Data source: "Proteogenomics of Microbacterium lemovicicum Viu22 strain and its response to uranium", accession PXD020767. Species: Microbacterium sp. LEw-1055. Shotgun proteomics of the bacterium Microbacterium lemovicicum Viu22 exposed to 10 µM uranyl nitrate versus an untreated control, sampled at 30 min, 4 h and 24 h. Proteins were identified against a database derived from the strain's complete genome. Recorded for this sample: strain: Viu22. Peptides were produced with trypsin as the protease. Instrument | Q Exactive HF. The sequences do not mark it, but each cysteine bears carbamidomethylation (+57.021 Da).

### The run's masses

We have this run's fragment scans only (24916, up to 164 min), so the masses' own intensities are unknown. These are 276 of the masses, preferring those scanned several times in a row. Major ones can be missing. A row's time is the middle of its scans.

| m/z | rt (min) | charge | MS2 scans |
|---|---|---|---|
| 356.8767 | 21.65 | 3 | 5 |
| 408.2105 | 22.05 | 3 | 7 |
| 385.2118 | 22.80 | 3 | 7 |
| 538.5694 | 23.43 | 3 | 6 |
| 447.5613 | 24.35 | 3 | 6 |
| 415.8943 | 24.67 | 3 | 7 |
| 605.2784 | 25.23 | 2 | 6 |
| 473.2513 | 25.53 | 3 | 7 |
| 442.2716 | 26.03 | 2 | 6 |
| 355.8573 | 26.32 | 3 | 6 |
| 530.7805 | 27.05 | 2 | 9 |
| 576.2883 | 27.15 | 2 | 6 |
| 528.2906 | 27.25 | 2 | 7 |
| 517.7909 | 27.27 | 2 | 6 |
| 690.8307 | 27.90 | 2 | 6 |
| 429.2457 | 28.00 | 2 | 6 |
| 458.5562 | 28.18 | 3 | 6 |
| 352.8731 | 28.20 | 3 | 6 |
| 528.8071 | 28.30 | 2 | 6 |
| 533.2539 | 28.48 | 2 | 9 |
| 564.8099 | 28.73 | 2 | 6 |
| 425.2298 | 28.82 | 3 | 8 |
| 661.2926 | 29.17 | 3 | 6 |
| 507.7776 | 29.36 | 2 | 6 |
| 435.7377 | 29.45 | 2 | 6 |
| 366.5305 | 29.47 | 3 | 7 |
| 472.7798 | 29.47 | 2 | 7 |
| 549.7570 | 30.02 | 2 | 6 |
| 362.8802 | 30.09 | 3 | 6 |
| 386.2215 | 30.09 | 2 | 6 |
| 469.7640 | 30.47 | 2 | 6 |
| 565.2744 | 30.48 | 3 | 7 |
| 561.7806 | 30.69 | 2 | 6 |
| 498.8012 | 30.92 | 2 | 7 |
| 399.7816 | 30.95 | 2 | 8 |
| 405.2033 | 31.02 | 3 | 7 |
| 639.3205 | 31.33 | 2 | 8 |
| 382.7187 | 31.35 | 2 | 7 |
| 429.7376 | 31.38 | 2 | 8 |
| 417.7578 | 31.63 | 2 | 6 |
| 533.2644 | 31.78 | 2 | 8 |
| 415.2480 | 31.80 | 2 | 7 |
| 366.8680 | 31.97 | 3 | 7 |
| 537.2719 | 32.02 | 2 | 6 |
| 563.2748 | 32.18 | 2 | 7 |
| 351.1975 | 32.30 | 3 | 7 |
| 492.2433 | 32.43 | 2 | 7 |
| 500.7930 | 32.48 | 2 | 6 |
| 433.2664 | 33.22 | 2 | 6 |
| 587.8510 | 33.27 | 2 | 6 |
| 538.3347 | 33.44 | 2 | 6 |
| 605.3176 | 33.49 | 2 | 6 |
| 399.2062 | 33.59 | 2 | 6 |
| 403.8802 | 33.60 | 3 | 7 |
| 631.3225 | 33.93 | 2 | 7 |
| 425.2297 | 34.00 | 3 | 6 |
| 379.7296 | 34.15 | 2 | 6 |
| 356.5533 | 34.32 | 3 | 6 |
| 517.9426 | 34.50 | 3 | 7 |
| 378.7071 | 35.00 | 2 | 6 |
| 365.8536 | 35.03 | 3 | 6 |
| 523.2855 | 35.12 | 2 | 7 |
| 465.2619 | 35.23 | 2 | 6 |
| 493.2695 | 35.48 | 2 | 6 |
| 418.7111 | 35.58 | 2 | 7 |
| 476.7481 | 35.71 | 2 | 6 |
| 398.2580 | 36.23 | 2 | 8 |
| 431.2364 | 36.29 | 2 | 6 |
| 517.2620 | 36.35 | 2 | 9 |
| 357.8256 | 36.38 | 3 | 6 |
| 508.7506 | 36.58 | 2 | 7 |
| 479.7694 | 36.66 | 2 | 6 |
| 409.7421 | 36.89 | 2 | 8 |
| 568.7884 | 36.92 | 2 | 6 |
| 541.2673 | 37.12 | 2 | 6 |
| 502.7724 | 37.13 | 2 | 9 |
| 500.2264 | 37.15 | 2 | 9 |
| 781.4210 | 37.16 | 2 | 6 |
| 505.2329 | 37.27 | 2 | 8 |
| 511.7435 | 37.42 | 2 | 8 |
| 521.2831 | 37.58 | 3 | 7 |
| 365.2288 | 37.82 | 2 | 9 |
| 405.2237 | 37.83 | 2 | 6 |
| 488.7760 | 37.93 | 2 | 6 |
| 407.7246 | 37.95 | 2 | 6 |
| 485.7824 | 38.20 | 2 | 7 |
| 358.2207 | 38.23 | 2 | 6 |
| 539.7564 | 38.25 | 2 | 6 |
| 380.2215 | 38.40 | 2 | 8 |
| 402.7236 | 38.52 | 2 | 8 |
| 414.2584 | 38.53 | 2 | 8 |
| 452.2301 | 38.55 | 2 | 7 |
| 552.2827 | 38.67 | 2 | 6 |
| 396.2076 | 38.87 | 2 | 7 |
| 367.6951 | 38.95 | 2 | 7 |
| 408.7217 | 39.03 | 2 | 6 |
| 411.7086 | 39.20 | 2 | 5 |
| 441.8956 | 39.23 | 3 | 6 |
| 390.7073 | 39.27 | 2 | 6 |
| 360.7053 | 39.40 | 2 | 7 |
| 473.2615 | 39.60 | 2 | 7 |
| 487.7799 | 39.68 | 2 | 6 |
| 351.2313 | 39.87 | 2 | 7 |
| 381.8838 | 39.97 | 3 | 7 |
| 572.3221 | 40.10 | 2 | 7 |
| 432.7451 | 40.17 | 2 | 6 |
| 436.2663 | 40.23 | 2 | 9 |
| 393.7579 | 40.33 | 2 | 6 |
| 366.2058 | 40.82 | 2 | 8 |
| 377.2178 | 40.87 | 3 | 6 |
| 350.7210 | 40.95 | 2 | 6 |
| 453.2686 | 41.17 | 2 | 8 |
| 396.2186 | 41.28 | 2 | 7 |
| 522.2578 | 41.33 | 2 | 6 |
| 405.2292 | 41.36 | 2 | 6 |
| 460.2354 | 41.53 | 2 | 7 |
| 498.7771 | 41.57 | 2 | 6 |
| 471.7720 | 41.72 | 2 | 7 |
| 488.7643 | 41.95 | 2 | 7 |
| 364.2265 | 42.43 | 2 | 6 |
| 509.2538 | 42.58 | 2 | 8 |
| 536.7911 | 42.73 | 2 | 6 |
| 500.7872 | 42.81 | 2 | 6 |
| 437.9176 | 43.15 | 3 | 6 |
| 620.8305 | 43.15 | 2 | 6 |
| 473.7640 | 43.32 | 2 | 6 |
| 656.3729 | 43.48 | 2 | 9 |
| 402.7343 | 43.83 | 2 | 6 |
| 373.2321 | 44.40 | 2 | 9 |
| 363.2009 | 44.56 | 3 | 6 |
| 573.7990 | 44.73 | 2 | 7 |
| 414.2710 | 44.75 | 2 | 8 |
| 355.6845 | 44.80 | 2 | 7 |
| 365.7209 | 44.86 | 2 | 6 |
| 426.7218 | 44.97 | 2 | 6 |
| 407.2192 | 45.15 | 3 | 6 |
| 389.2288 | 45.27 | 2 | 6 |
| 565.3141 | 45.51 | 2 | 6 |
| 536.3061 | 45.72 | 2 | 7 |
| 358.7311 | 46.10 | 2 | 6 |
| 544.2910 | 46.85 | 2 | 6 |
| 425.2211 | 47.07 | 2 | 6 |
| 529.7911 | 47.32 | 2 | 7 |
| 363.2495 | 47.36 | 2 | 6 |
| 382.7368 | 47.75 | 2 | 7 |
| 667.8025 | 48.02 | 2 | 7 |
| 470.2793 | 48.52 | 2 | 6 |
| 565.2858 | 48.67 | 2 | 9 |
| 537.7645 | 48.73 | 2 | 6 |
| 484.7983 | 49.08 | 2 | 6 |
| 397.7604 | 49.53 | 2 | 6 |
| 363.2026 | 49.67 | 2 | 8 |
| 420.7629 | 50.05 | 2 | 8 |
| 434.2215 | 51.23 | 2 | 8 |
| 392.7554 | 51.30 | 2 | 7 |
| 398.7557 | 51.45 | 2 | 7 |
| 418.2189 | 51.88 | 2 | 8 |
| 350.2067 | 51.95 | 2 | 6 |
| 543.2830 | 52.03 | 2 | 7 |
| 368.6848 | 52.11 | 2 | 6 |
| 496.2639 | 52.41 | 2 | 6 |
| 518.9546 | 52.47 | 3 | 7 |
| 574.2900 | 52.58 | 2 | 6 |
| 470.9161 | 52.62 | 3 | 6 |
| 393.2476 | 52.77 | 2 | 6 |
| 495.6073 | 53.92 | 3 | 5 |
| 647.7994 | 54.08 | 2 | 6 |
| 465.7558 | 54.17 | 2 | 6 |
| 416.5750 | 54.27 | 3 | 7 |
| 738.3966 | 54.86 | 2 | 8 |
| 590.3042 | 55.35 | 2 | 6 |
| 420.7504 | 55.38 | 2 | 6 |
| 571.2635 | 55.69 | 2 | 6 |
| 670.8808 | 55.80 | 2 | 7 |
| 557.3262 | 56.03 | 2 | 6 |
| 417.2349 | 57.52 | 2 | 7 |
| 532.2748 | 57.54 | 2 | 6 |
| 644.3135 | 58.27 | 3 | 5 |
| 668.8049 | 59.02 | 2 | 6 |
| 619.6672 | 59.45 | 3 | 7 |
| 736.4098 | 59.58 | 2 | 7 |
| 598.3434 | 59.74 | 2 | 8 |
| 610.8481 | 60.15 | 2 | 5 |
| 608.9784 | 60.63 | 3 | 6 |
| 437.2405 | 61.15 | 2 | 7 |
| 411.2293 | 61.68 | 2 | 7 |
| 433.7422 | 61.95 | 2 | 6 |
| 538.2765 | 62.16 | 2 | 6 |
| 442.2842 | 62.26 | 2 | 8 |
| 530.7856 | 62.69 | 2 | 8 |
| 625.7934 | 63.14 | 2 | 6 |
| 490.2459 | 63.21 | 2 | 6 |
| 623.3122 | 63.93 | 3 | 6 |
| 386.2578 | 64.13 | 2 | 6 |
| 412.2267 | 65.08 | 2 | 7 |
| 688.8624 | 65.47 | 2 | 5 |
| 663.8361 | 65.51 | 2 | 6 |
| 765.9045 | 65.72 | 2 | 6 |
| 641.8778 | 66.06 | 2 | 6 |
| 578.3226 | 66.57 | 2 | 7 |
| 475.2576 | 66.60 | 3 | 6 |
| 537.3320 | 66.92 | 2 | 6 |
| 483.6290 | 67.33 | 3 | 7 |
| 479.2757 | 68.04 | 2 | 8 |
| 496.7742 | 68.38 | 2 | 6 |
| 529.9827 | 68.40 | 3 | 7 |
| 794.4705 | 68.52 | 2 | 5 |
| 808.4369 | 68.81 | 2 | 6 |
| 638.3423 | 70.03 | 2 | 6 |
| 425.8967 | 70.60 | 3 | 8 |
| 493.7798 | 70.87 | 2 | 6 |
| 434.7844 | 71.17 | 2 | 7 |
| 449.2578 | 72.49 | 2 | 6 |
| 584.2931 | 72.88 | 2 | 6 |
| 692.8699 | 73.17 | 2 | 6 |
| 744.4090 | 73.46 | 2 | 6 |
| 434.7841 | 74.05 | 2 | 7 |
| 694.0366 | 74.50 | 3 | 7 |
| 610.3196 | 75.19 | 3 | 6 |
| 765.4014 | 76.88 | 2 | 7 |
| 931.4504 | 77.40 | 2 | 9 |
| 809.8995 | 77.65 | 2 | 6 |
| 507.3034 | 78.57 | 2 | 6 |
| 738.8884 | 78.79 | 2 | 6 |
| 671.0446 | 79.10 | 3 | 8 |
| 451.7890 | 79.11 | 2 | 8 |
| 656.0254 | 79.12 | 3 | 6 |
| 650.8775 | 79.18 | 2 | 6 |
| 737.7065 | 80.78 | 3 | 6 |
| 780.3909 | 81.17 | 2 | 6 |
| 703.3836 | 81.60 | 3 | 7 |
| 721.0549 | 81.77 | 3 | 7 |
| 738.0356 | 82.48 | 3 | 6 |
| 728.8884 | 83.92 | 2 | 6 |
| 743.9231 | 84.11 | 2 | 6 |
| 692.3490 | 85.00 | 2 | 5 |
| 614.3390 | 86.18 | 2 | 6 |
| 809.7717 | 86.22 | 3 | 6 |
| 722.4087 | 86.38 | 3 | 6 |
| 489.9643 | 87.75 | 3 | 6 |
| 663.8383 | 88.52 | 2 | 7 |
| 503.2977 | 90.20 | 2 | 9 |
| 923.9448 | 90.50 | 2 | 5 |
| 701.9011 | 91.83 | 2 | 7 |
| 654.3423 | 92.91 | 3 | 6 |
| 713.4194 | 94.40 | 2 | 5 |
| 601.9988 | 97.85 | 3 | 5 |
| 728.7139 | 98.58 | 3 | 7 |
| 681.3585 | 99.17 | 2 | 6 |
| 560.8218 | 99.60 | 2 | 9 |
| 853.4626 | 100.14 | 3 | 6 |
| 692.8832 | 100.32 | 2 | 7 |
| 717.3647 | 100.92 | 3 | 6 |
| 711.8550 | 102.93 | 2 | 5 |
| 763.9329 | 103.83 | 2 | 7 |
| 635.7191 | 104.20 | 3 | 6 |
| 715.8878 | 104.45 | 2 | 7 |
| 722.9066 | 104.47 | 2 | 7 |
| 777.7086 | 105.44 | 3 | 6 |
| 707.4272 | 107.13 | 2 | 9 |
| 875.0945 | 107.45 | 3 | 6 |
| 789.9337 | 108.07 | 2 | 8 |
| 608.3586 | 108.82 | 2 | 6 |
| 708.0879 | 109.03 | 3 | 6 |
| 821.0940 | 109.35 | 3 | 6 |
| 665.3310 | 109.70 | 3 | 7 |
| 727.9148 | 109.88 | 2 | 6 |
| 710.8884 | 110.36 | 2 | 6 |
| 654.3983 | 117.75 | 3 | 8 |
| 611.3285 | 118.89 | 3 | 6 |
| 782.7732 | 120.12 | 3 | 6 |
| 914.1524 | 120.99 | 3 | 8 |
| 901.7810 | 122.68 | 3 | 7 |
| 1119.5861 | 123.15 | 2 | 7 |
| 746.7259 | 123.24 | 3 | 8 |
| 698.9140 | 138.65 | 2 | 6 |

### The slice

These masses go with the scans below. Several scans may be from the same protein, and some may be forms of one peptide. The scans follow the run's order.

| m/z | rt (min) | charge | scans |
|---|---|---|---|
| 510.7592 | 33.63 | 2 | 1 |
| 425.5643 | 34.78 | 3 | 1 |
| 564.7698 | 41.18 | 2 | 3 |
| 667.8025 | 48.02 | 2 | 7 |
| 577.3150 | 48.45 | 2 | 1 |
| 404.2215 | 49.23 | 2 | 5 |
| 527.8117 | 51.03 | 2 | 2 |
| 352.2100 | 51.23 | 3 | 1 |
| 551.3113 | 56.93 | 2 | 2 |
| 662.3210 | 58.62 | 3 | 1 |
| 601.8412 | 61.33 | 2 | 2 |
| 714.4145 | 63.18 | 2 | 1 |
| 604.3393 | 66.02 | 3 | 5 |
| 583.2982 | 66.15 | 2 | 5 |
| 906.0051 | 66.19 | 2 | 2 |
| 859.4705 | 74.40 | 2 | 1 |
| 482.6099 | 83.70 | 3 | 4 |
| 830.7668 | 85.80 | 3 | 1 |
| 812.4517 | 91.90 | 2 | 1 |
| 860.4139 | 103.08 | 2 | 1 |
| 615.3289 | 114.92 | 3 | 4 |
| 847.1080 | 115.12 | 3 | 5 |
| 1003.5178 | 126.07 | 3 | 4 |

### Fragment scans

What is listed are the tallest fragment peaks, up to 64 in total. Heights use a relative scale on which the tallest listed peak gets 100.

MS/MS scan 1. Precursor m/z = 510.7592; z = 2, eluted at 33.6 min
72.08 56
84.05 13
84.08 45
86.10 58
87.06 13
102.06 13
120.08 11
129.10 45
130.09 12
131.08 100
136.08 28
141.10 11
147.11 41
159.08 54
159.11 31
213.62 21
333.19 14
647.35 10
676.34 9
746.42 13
Peak annotations: y1 = 147.11, y2 = 333.19, y6 = 676.34, b2 = 159.08, y1-H2O = 129.10, y1-NH3 = 130.09, a2 = 131.08, imm(V) = 72.08, imm(K-NH3) = 84.08, imm(N) = 87.06
Rank 1: SASVNSAAWK
Chance of being right: 90%
Other possibilities: none found
Protein: RNA methyltransferase (NS220_08590, A0A147EX59, Microbacterium testaceum)

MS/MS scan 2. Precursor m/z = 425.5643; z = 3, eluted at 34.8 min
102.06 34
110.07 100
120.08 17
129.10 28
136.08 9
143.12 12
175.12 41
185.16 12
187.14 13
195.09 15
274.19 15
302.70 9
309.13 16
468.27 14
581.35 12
Peak annotations: y1 = 175.12, y2 = 274.19, y4 = 468.27, y5 = 581.35, b4 = 309.13, internal GH = 195.09, imm(E) = 102.06, imm(H) = 110.07
Rank 1: GGHGIAAELGHVR as its M+1 isotope
Chance of being right: 90%
Other possibilities: none found

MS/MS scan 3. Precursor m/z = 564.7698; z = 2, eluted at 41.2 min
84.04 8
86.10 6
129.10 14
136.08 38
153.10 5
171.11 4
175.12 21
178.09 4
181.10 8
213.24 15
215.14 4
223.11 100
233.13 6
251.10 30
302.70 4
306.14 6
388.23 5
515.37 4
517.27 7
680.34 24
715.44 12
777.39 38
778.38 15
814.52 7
Peak annotations: y1 = 175.12, y3 = 388.23, y4 = 517.27, y5 = 680.34, y6 = 777.39, b2 = 251.10, a2 = 223.11, imm(E-H2O) = 84.04, imm(Y) = 136.08
Rank 1: SYTPYENVR
Chance of being right: 99%
Other possibilities: none found
Protein: Oligopeptidase B (DC432_02015, A0A2T7WWQ9, Microbacterium testaceum)

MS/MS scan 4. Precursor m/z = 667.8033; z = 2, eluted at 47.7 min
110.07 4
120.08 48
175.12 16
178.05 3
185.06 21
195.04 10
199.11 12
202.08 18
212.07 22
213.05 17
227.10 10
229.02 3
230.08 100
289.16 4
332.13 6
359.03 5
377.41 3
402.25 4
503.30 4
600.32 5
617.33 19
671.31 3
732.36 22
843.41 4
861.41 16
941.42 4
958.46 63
Peak annotations: y1 = 175.12, y2 = 289.16, y3 = 402.25, y4 = 503.30, y5 = 617.33, y6 = 732.36, y7 = 861.41, y8 = 958.46, b2 = 230.08, y5-NH3 = 600.32, y7-H2O = 843.41, y8-NH3 = 941.42, b2-H2O = 212.07, b2-NH3 = 213.05, a2 = 202.08, internal PE-CO = 199.11, internal PE = 227.10, imm(F) = 120.08
Rank 1: DNFPEDNTINR
Chance of being right: 99%
Other possibilities: none found

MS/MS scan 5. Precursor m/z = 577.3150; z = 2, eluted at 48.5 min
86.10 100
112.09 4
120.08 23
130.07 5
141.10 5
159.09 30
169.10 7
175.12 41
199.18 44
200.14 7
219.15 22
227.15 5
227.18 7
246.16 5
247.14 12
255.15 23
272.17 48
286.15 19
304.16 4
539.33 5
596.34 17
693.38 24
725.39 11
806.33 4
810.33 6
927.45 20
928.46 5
Peak annotations: y1 = 175.12, y2 = 272.17, y5 = 539.33, y6 = 596.34, y7 = 725.39, y9 = 927.45, b2 = 227.18, y2-NH3 = 255.15, a2 = 199.18, internal PA-CO = 141.10, internal PA = 169.10, imm(L/I) = 86.10, imm(R-NH3) = 112.09
Rank 1: LISDEGPAVPR
Chance of being right: 99%
Other possibilities: none found

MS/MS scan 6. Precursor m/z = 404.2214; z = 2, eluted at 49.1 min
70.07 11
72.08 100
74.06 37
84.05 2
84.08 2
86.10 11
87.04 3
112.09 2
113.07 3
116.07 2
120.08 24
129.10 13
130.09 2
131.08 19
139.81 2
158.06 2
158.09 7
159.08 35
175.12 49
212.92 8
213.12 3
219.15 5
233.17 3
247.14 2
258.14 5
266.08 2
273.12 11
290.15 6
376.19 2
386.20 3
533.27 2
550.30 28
Peak annotations: y1 = 175.12, y2 = 290.15, y4 = 550.30, b2 = 159.08, b3 = 258.14, y1-NH3 = 158.09, y2-NH3 = 273.12, y3-NH3 = 386.20, y4-NH3 = 533.27, a1 = 74.06, a2 = 131.08, internal VF-CO = 219.15, internal VF = 247.14, internal FLD = 376.19, imm(V) = 72.08, imm(L/I) = 86.10, imm(R-NH3) = 112.09, imm(F) = 120.08
Rank 1: TGVFLDR
Chance of being right: 95%
Other possibilities: none found

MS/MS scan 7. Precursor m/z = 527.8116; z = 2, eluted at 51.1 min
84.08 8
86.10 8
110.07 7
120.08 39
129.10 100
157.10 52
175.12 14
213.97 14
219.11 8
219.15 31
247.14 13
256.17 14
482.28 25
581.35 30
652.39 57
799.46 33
Peak annotations: y1 = 175.12, y4 = 482.28, y5 = 581.35, y6 = 652.39, y7 = 799.46, b2 = 157.10, b3 = 256.17, a2 = 129.10, internal FA = 219.11, internal VF-CO = 219.15, internal VF = 247.14, imm(H) = 110.07, imm(F) = 120.08
Rank 1: GVVFAVAHVR
Chance of being right: 99%
Other possibilities: none found
Protein: Oligopeptidase B (DC432_02015, A0A2T7WWQ9, Microbacterium testaceum)

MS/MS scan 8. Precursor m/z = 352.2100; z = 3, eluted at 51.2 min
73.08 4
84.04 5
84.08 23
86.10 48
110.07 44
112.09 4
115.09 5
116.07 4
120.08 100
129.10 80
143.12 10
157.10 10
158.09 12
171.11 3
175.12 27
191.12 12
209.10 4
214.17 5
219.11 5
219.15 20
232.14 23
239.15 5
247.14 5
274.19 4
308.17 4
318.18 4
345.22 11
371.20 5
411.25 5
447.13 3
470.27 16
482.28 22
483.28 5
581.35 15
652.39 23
The same neutral mass as scan 7, at another charge and at about the same time. Recurring here: scan 7's b2, y1, y4, y5 and y6.
Peak annotations: y1 = 175.12, y2 = 274.19, y3 = 411.25, y4 = 482.28, y5 = 581.35, y6 = 652.39, b2 = 157.10, y1-NH3 = 158.09, y6-NH3^2 = 318.18, a2 = 129.10, internal AV-CO = 143.12, internal AV = 171.11, internal FA-CO = 191.12, internal AH = 209.10, internal FA = 219.11, internal VF-CO = 219.15, internal VF = 247.14, internal VAH = 308.17, imm(H) = 110.07, imm(R-NH3) = 112.09, imm(F) = 120.08
Rank 1: GVVFAVAHVR
Chance of being right: 99%
Other possibilities: none found
Protein: Oligopeptidase B (DC432_02015, A0A2T7WWQ9, Microbacterium testaceum)

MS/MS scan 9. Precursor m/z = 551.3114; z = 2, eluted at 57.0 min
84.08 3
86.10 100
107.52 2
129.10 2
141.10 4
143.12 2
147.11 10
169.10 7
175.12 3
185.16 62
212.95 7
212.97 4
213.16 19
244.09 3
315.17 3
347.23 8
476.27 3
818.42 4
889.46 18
Peak annotations: y1 = 147.11, y3 = 347.23, y4 = 476.27, y8 = 818.42, y9 = 889.46, b2 = 213.16, y1-H2O = 129.10, a2 = 185.16, internal AGD = 244.09, imm(K-NH3) = 84.08, imm(L/I) = 86.10
Rank 1: IVAGDVAESLK
Chance of being right: 99%
Other possibilities: none found
Protein: ATP-dependent chaperone ClpB (DC432_03450, A0A2T7WW17, Microbacterium testaceum)

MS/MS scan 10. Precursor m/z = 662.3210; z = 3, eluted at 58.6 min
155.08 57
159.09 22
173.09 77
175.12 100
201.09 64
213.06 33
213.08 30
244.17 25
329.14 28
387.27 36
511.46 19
Peak annotations: y1 = 175.12, y3 = 387.27, b2 = 201.09, b3 = 329.14, a2 = 173.09, internal GP = 155.08, imm(W) = 159.09
Rank 1: AEQAGPTWQDDAGRDLVR
Chance of being right: 60%
Other possibilities: none found

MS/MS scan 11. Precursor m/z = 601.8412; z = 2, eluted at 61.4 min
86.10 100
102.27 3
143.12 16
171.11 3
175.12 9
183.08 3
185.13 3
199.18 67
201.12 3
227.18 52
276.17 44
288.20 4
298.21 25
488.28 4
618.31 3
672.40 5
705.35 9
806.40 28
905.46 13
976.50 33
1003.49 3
Peak annotations: y1 = 175.12, y2 = 276.17, y5 = 618.31, y6 = 705.35, y7 = 806.40, y8 = 905.46, y9 = 976.50, b2 = 227.18, b3 = 298.21, a2 = 199.18, internal AV-CO = 143.12, internal AV = 171.11, internal LA = 185.13, internal VT = 201.12, imm(L/I) = 86.10
Rank 1: ILAVTSLNDTR
Chance of being right: 99%
Other possibilities: none found
Protein: Oligopeptidase B (DC432_02015, A0A2T7WWQ9, Microbacterium testaceum)

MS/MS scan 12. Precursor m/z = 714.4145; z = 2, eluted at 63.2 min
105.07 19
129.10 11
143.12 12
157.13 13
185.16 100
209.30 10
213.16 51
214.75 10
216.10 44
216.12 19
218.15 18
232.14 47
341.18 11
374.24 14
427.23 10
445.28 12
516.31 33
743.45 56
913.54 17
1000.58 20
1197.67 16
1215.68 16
Peak annotations: y2 = 218.15, y4 = 374.24, y5 = 445.28, y6 = 516.31, y9 = 743.45, y11 = 913.54, y12 = 1000.58, y14 = 1215.68, b2 = 213.16, y1-H2O = 129.10, y14-H2O = 1197.67, a2 = 185.16, internal SQ = 216.10
Rank 1: LVSQSGIGAVAAGVAK
Chance of being right: 99%
Other possibilities: none found
Protein: Glutamate synthase large subunit (DC432_09105, A0A2T7WGD4, Microbacterium testaceum)

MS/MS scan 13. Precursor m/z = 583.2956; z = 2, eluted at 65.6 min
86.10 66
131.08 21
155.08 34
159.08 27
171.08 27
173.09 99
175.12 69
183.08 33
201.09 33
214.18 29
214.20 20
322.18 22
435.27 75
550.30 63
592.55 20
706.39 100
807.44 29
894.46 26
Peak annotations: y1 = 175.12, y2 = 322.18, y3 = 435.27, y4 = 550.30, y6 = 706.39, y7 = 807.44, y8 = 894.46, b2 = 201.09, b2-H2O = 183.08, a2 = 173.09, internal AS-CO = 131.08, internal AS = 159.08, imm(L/I) = 86.10
Rank 1: EAASTGVDIFR
Chance of being right: 99%
Other possibilities: none found

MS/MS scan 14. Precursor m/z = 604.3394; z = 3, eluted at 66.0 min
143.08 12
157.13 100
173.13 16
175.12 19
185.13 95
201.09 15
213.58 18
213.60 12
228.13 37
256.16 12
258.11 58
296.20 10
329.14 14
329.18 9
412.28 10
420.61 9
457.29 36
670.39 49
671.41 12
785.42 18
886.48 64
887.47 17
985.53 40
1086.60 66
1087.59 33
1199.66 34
Peak annotations: y1 = 175.12, y4 = 457.29, y6 = 670.39, y7 = 785.42, y8 = 886.48, y9 = 985.53, y10 = 1086.60, y11 = 1199.66, b2 = 185.13, b3 = 256.16, a2 = 157.13, internal AA = 143.08, internal AE = 201.09, internal GAV = 228.13, internal AEG = 258.11, internal DVN = 329.14
Rank 1: LAAEGAVLTVTDVNPGKR
Chance of being right: 99%
Other possibilities: none found

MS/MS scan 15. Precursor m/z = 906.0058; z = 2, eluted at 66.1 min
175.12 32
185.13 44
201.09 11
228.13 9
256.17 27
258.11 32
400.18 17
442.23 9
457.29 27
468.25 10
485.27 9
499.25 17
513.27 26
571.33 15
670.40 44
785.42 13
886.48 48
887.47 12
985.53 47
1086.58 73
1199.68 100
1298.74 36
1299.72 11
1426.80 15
Same neutral mass as scan 14, in a different charge state and at about the same time. The peaks in common include scan 14's y1, y4, y6, y7, y8, y9, y10 and y11.
Peak annotations: y1 = 175.12, y4 = 457.29, y5 = 571.33, y6 = 670.40, y7 = 785.42, y8 = 886.48, y9 = 985.53, y10 = 1086.58, y11 = 1199.68, y12 = 1298.74, y14 = 1426.80, b2 = 185.13, b3 = 256.17, b5 = 442.23, b6 = 513.27, a6 = 485.27, internal AE = 201.09, internal GAV = 228.13, internal AEG = 258.11
Rank 1: LAAEGAVLTVTDVNPGKR
Chance of being right: 99%
Other possibilities: none found

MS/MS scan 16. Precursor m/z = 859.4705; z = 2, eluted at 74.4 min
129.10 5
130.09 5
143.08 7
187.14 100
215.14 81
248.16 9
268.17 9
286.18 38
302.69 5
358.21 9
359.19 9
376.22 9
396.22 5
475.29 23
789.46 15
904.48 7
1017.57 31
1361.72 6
Peak annotations: y2 = 248.16, y3 = 376.22, y4 = 475.29, y7 = 789.46, y8 = 904.48, y9 = 1017.57, y13 = 1361.72, b2 = 215.14, b3 = 286.18, y1-H2O = 129.10, y1-NH3 = 130.09, y3-H2O = 358.21, y3-NH3 = 359.19, b3-H2O = 268.17, b5-H2O = 396.22, a2 = 187.14, internal AA = 143.08
Rank 1: TLAAGSSILDQSVVQTK
Chance of being right: 99%
Other possibilities: none found

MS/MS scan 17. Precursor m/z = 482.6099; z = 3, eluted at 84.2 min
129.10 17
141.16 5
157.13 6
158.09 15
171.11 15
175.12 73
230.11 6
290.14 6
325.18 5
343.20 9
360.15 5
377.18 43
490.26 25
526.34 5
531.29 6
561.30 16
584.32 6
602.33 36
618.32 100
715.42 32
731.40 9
Peak annotations: y1 = 175.12, y2 = 290.14, y3 = 377.18, y4 = 490.26, y5 = 561.30, y6 = 618.32, y7 = 731.40, b5 = 531.29, b6 = 602.33, b7 = 715.42, y1-NH3 = 158.09, y3-NH3 = 360.15, b6-H2O = 584.32, internal LG = 171.11, internal SAA = 230.11, internal ISAA = 343.20
Rank 1: KMISAALLGALSDR
Chance of being right: 95%
Other possibilities: none found

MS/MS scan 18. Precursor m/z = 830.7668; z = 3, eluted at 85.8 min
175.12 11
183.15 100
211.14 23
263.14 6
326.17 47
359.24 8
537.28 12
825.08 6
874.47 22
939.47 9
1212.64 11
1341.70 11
Peak annotations: y1 = 175.12, y3 = 359.24, y8 = 874.47, y11 = 1212.64, y12 = 1341.70, b2 = 211.14, b3 = 326.17, a2 = 183.15, p-NH3^3 = 825.08, internal PARPD = 537.28
Rank 1: PLDTSVPARPDEPQLSEVAELAR
Chance of being right: 90%
Other possibilities: none found

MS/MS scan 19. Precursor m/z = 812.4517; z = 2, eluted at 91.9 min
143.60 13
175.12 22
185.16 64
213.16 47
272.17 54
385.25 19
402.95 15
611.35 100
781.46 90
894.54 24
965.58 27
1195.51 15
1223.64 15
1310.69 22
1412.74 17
Peak annotations: y1 = 175.12, y2 = 272.17, y3 = 385.25, y5 = 611.35, y7 = 781.46, y8 = 894.54, y9 = 965.58, y12 = 1310.69, b2 = 213.16, a2 = 185.16
Rank 1: VLTSEEALGLPEIPR
Chance of being right: 99%
Other possibilities: none found

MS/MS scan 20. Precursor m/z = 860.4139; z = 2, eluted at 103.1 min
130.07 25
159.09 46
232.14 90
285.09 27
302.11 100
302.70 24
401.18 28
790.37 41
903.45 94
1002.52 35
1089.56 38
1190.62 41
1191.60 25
Peak annotations: y2 = 232.14, y8 = 790.37, y9 = 903.45, y10 = 1002.52, y11 = 1089.56, y12 = 1190.62, b2 = 302.11, b3 = 401.18, imm(W) = 159.09
Rank 1: WDVETSVLGEVTGDGR
Chance of being right: 99%
Other possibilities: none found
Protein: Phosphoribosylformylglycinamidine synthase subunit PurL (purL, A0A4Y3QLA8, Microbacterium testaceum)

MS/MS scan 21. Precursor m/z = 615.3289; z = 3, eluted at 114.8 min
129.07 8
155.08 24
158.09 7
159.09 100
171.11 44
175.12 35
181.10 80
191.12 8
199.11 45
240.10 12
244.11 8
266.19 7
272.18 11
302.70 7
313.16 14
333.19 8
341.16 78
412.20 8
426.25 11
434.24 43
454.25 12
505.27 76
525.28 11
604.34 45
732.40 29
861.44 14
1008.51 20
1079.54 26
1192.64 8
Peak annotations: none made
Rank 1: no reliable match

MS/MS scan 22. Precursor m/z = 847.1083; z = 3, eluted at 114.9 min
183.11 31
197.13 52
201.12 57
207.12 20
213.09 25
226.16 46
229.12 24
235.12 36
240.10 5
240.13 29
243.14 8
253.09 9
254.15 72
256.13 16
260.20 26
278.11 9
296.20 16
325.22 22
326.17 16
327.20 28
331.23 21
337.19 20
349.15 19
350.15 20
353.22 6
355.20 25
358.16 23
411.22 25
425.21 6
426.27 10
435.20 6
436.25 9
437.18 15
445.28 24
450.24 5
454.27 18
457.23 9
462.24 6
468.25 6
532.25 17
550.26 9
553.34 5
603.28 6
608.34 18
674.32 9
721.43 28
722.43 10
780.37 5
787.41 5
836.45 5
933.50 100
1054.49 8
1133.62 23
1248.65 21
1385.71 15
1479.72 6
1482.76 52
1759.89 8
Peak annotations: y2 = 260.20, y3 = 331.23, y4 = 445.28, y5 = 608.34, y6 = 721.43, y7 = 836.45, y8 = 933.50, y10 = 1133.62, y11 = 1248.65, y12 = 1385.71, y13 = 1482.76, b2 = 201.12, b4 = 355.20, b5 = 454.27, b6 = 553.34, b2-H2O = 183.11, b3-H2O = 240.13, b4-H2O = 337.19, b5-H2O = 436.25, a4 = 327.20, a5 = 426.27, internal PV = 197.13, internal PH-CO = 207.12, internal PD = 213.09, internal DI = 229.12, internal PH = 235.12, internal IE = 243.14, internal HD = 253.09, internal GPV = 254.15, internal TGP = 256.13, internal YN = 278.11, internal PVV = 296.20, internal IPD = 326.17, internal YNA = 349.15, internal PHD = 350.15, internal GPVV = 353.22, internal DIE = 358.16, internal PVVD = 411.22, internal PHDS = 437.18, internal VDIE = 457.23, internal IYNA = 462.24, internal PHDSI = 550.26, internal PDIYN = 603.28, internal PDIYNA = 674.32
Rank 1: VTGPVVDIEFPHDSIPDIYNALK
Chance of being right: 99%
Other possibilities: none found

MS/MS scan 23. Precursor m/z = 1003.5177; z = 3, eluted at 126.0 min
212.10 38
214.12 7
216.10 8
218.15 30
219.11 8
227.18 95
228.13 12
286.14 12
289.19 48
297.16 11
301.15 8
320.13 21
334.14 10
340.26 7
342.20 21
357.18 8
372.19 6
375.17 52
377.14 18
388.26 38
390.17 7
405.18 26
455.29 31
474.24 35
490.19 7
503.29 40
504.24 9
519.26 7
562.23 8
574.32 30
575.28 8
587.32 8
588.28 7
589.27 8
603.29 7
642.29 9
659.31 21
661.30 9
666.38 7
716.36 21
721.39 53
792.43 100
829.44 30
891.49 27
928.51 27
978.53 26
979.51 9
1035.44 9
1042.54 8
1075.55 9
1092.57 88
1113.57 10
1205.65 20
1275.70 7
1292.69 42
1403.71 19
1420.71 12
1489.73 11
Peak annotations: y2 = 218.15, y3 = 289.19, y4 = 388.26, y5 = 503.29, y6 = 574.32, y7 = 721.39, y8 = 792.43, y9 = 891.49, y10 = 978.53, y11 = 1092.57, y12 = 1205.65, y13 = 1292.69, b2 = 227.18, b3 = 340.26, b4 = 455.29, b6 = 666.38, b7 = 829.44, b8 = 928.51, b9 = 1042.54, b10 = 1113.57, b14 = 1489.73, y11-NH3 = 1075.55, y14-NH3 = 1403.71, internal PN = 212.10, internal VN = 214.12, internal QS = 216.10, internal AF = 219.11, internal VQ = 228.13, internal ADV = 286.14, internal NSV = 301.15, internal FGD = 320.13, internal FAD = 334.14, internal LLD = 342.20, internal ADVA = 357.18, internal NSVA = 372.19, internal PNY = 375.17, internal GFGD = 377.14, internal AFAD = 405.18, internal PNYV = 474.24, internal DPNY = 490.19, internal PNYVN = 588.28
Rank 1: ILLDPNYVNAGFGDVQSINSVAFADVAAK
Chance of being right: 99%
Other possibilities: none found

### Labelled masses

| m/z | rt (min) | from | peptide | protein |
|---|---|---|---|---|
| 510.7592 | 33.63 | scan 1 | SASVNSAAWK | RNA methyltransferase (A0A147EX59) |
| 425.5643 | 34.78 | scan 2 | GGHGIAAELGHVR as its M+1 isotope | - |
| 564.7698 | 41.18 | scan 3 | SYTPYENVR | Oligopeptidase B (A0A2T7WWQ9) |
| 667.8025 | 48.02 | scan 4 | DNFPEDNTINR | - |
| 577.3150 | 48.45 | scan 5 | LISDEGPAVPR | - |
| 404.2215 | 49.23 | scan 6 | TGVFLDR | - |
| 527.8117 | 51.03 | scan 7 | GVVFAVAHVR | Oligopeptidase B (A0A2T7WWQ9) |
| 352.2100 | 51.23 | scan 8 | GVVFAVAHVR | Oligopeptidase B (A0A2T7WWQ9) |
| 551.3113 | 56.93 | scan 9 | IVAGDVAESLK | ATP-dependent chaperone ClpB (A0A2T7WW17) |
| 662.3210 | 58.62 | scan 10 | AEQAGPTWQDDAGRDLVR (uncertain) | - |
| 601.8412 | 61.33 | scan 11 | ILAVTSLNDTR | Oligopeptidase B (A0A2T7WWQ9) |
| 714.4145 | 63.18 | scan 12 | LVSQSGIGAVAAGVAK | Glutamate synthase large subunit (A0A2T7WGD4) |
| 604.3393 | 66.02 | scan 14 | LAAEGAVLTVTDVNPGKR | - |
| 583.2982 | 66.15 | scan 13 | EAASTGVDIFR | - |
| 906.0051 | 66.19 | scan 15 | LAAEGAVLTVTDVNPGKR | - |
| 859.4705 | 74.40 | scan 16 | TLAAGSSILDQSVVQTK | - |
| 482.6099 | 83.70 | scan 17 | KMISAALLGALSDR | - |
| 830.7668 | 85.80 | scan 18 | PLDTSVPARPDEPQLSEVAELAR | - |
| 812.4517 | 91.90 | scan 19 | VLTSEEALGLPEIPR | - |
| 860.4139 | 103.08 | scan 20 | WDVETSVLGEVTGDGR | purL |
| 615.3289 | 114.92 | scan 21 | no label | - |
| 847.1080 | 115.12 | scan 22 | VTGPVVDIEFPHDSIPDIYNALK | - |
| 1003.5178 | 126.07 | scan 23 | ILLDPNYVNAGFGDVQSINSVAFADVAAK | - |

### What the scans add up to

- Scans 3, 7, 8 and 11: 3 peptides of Oligopeptidase B (DC432_02015, A0A2T7WWQ9, Microbacterium testaceum). These scans cover residues 499-508, 620-628 and 636-646 of its 704 residues.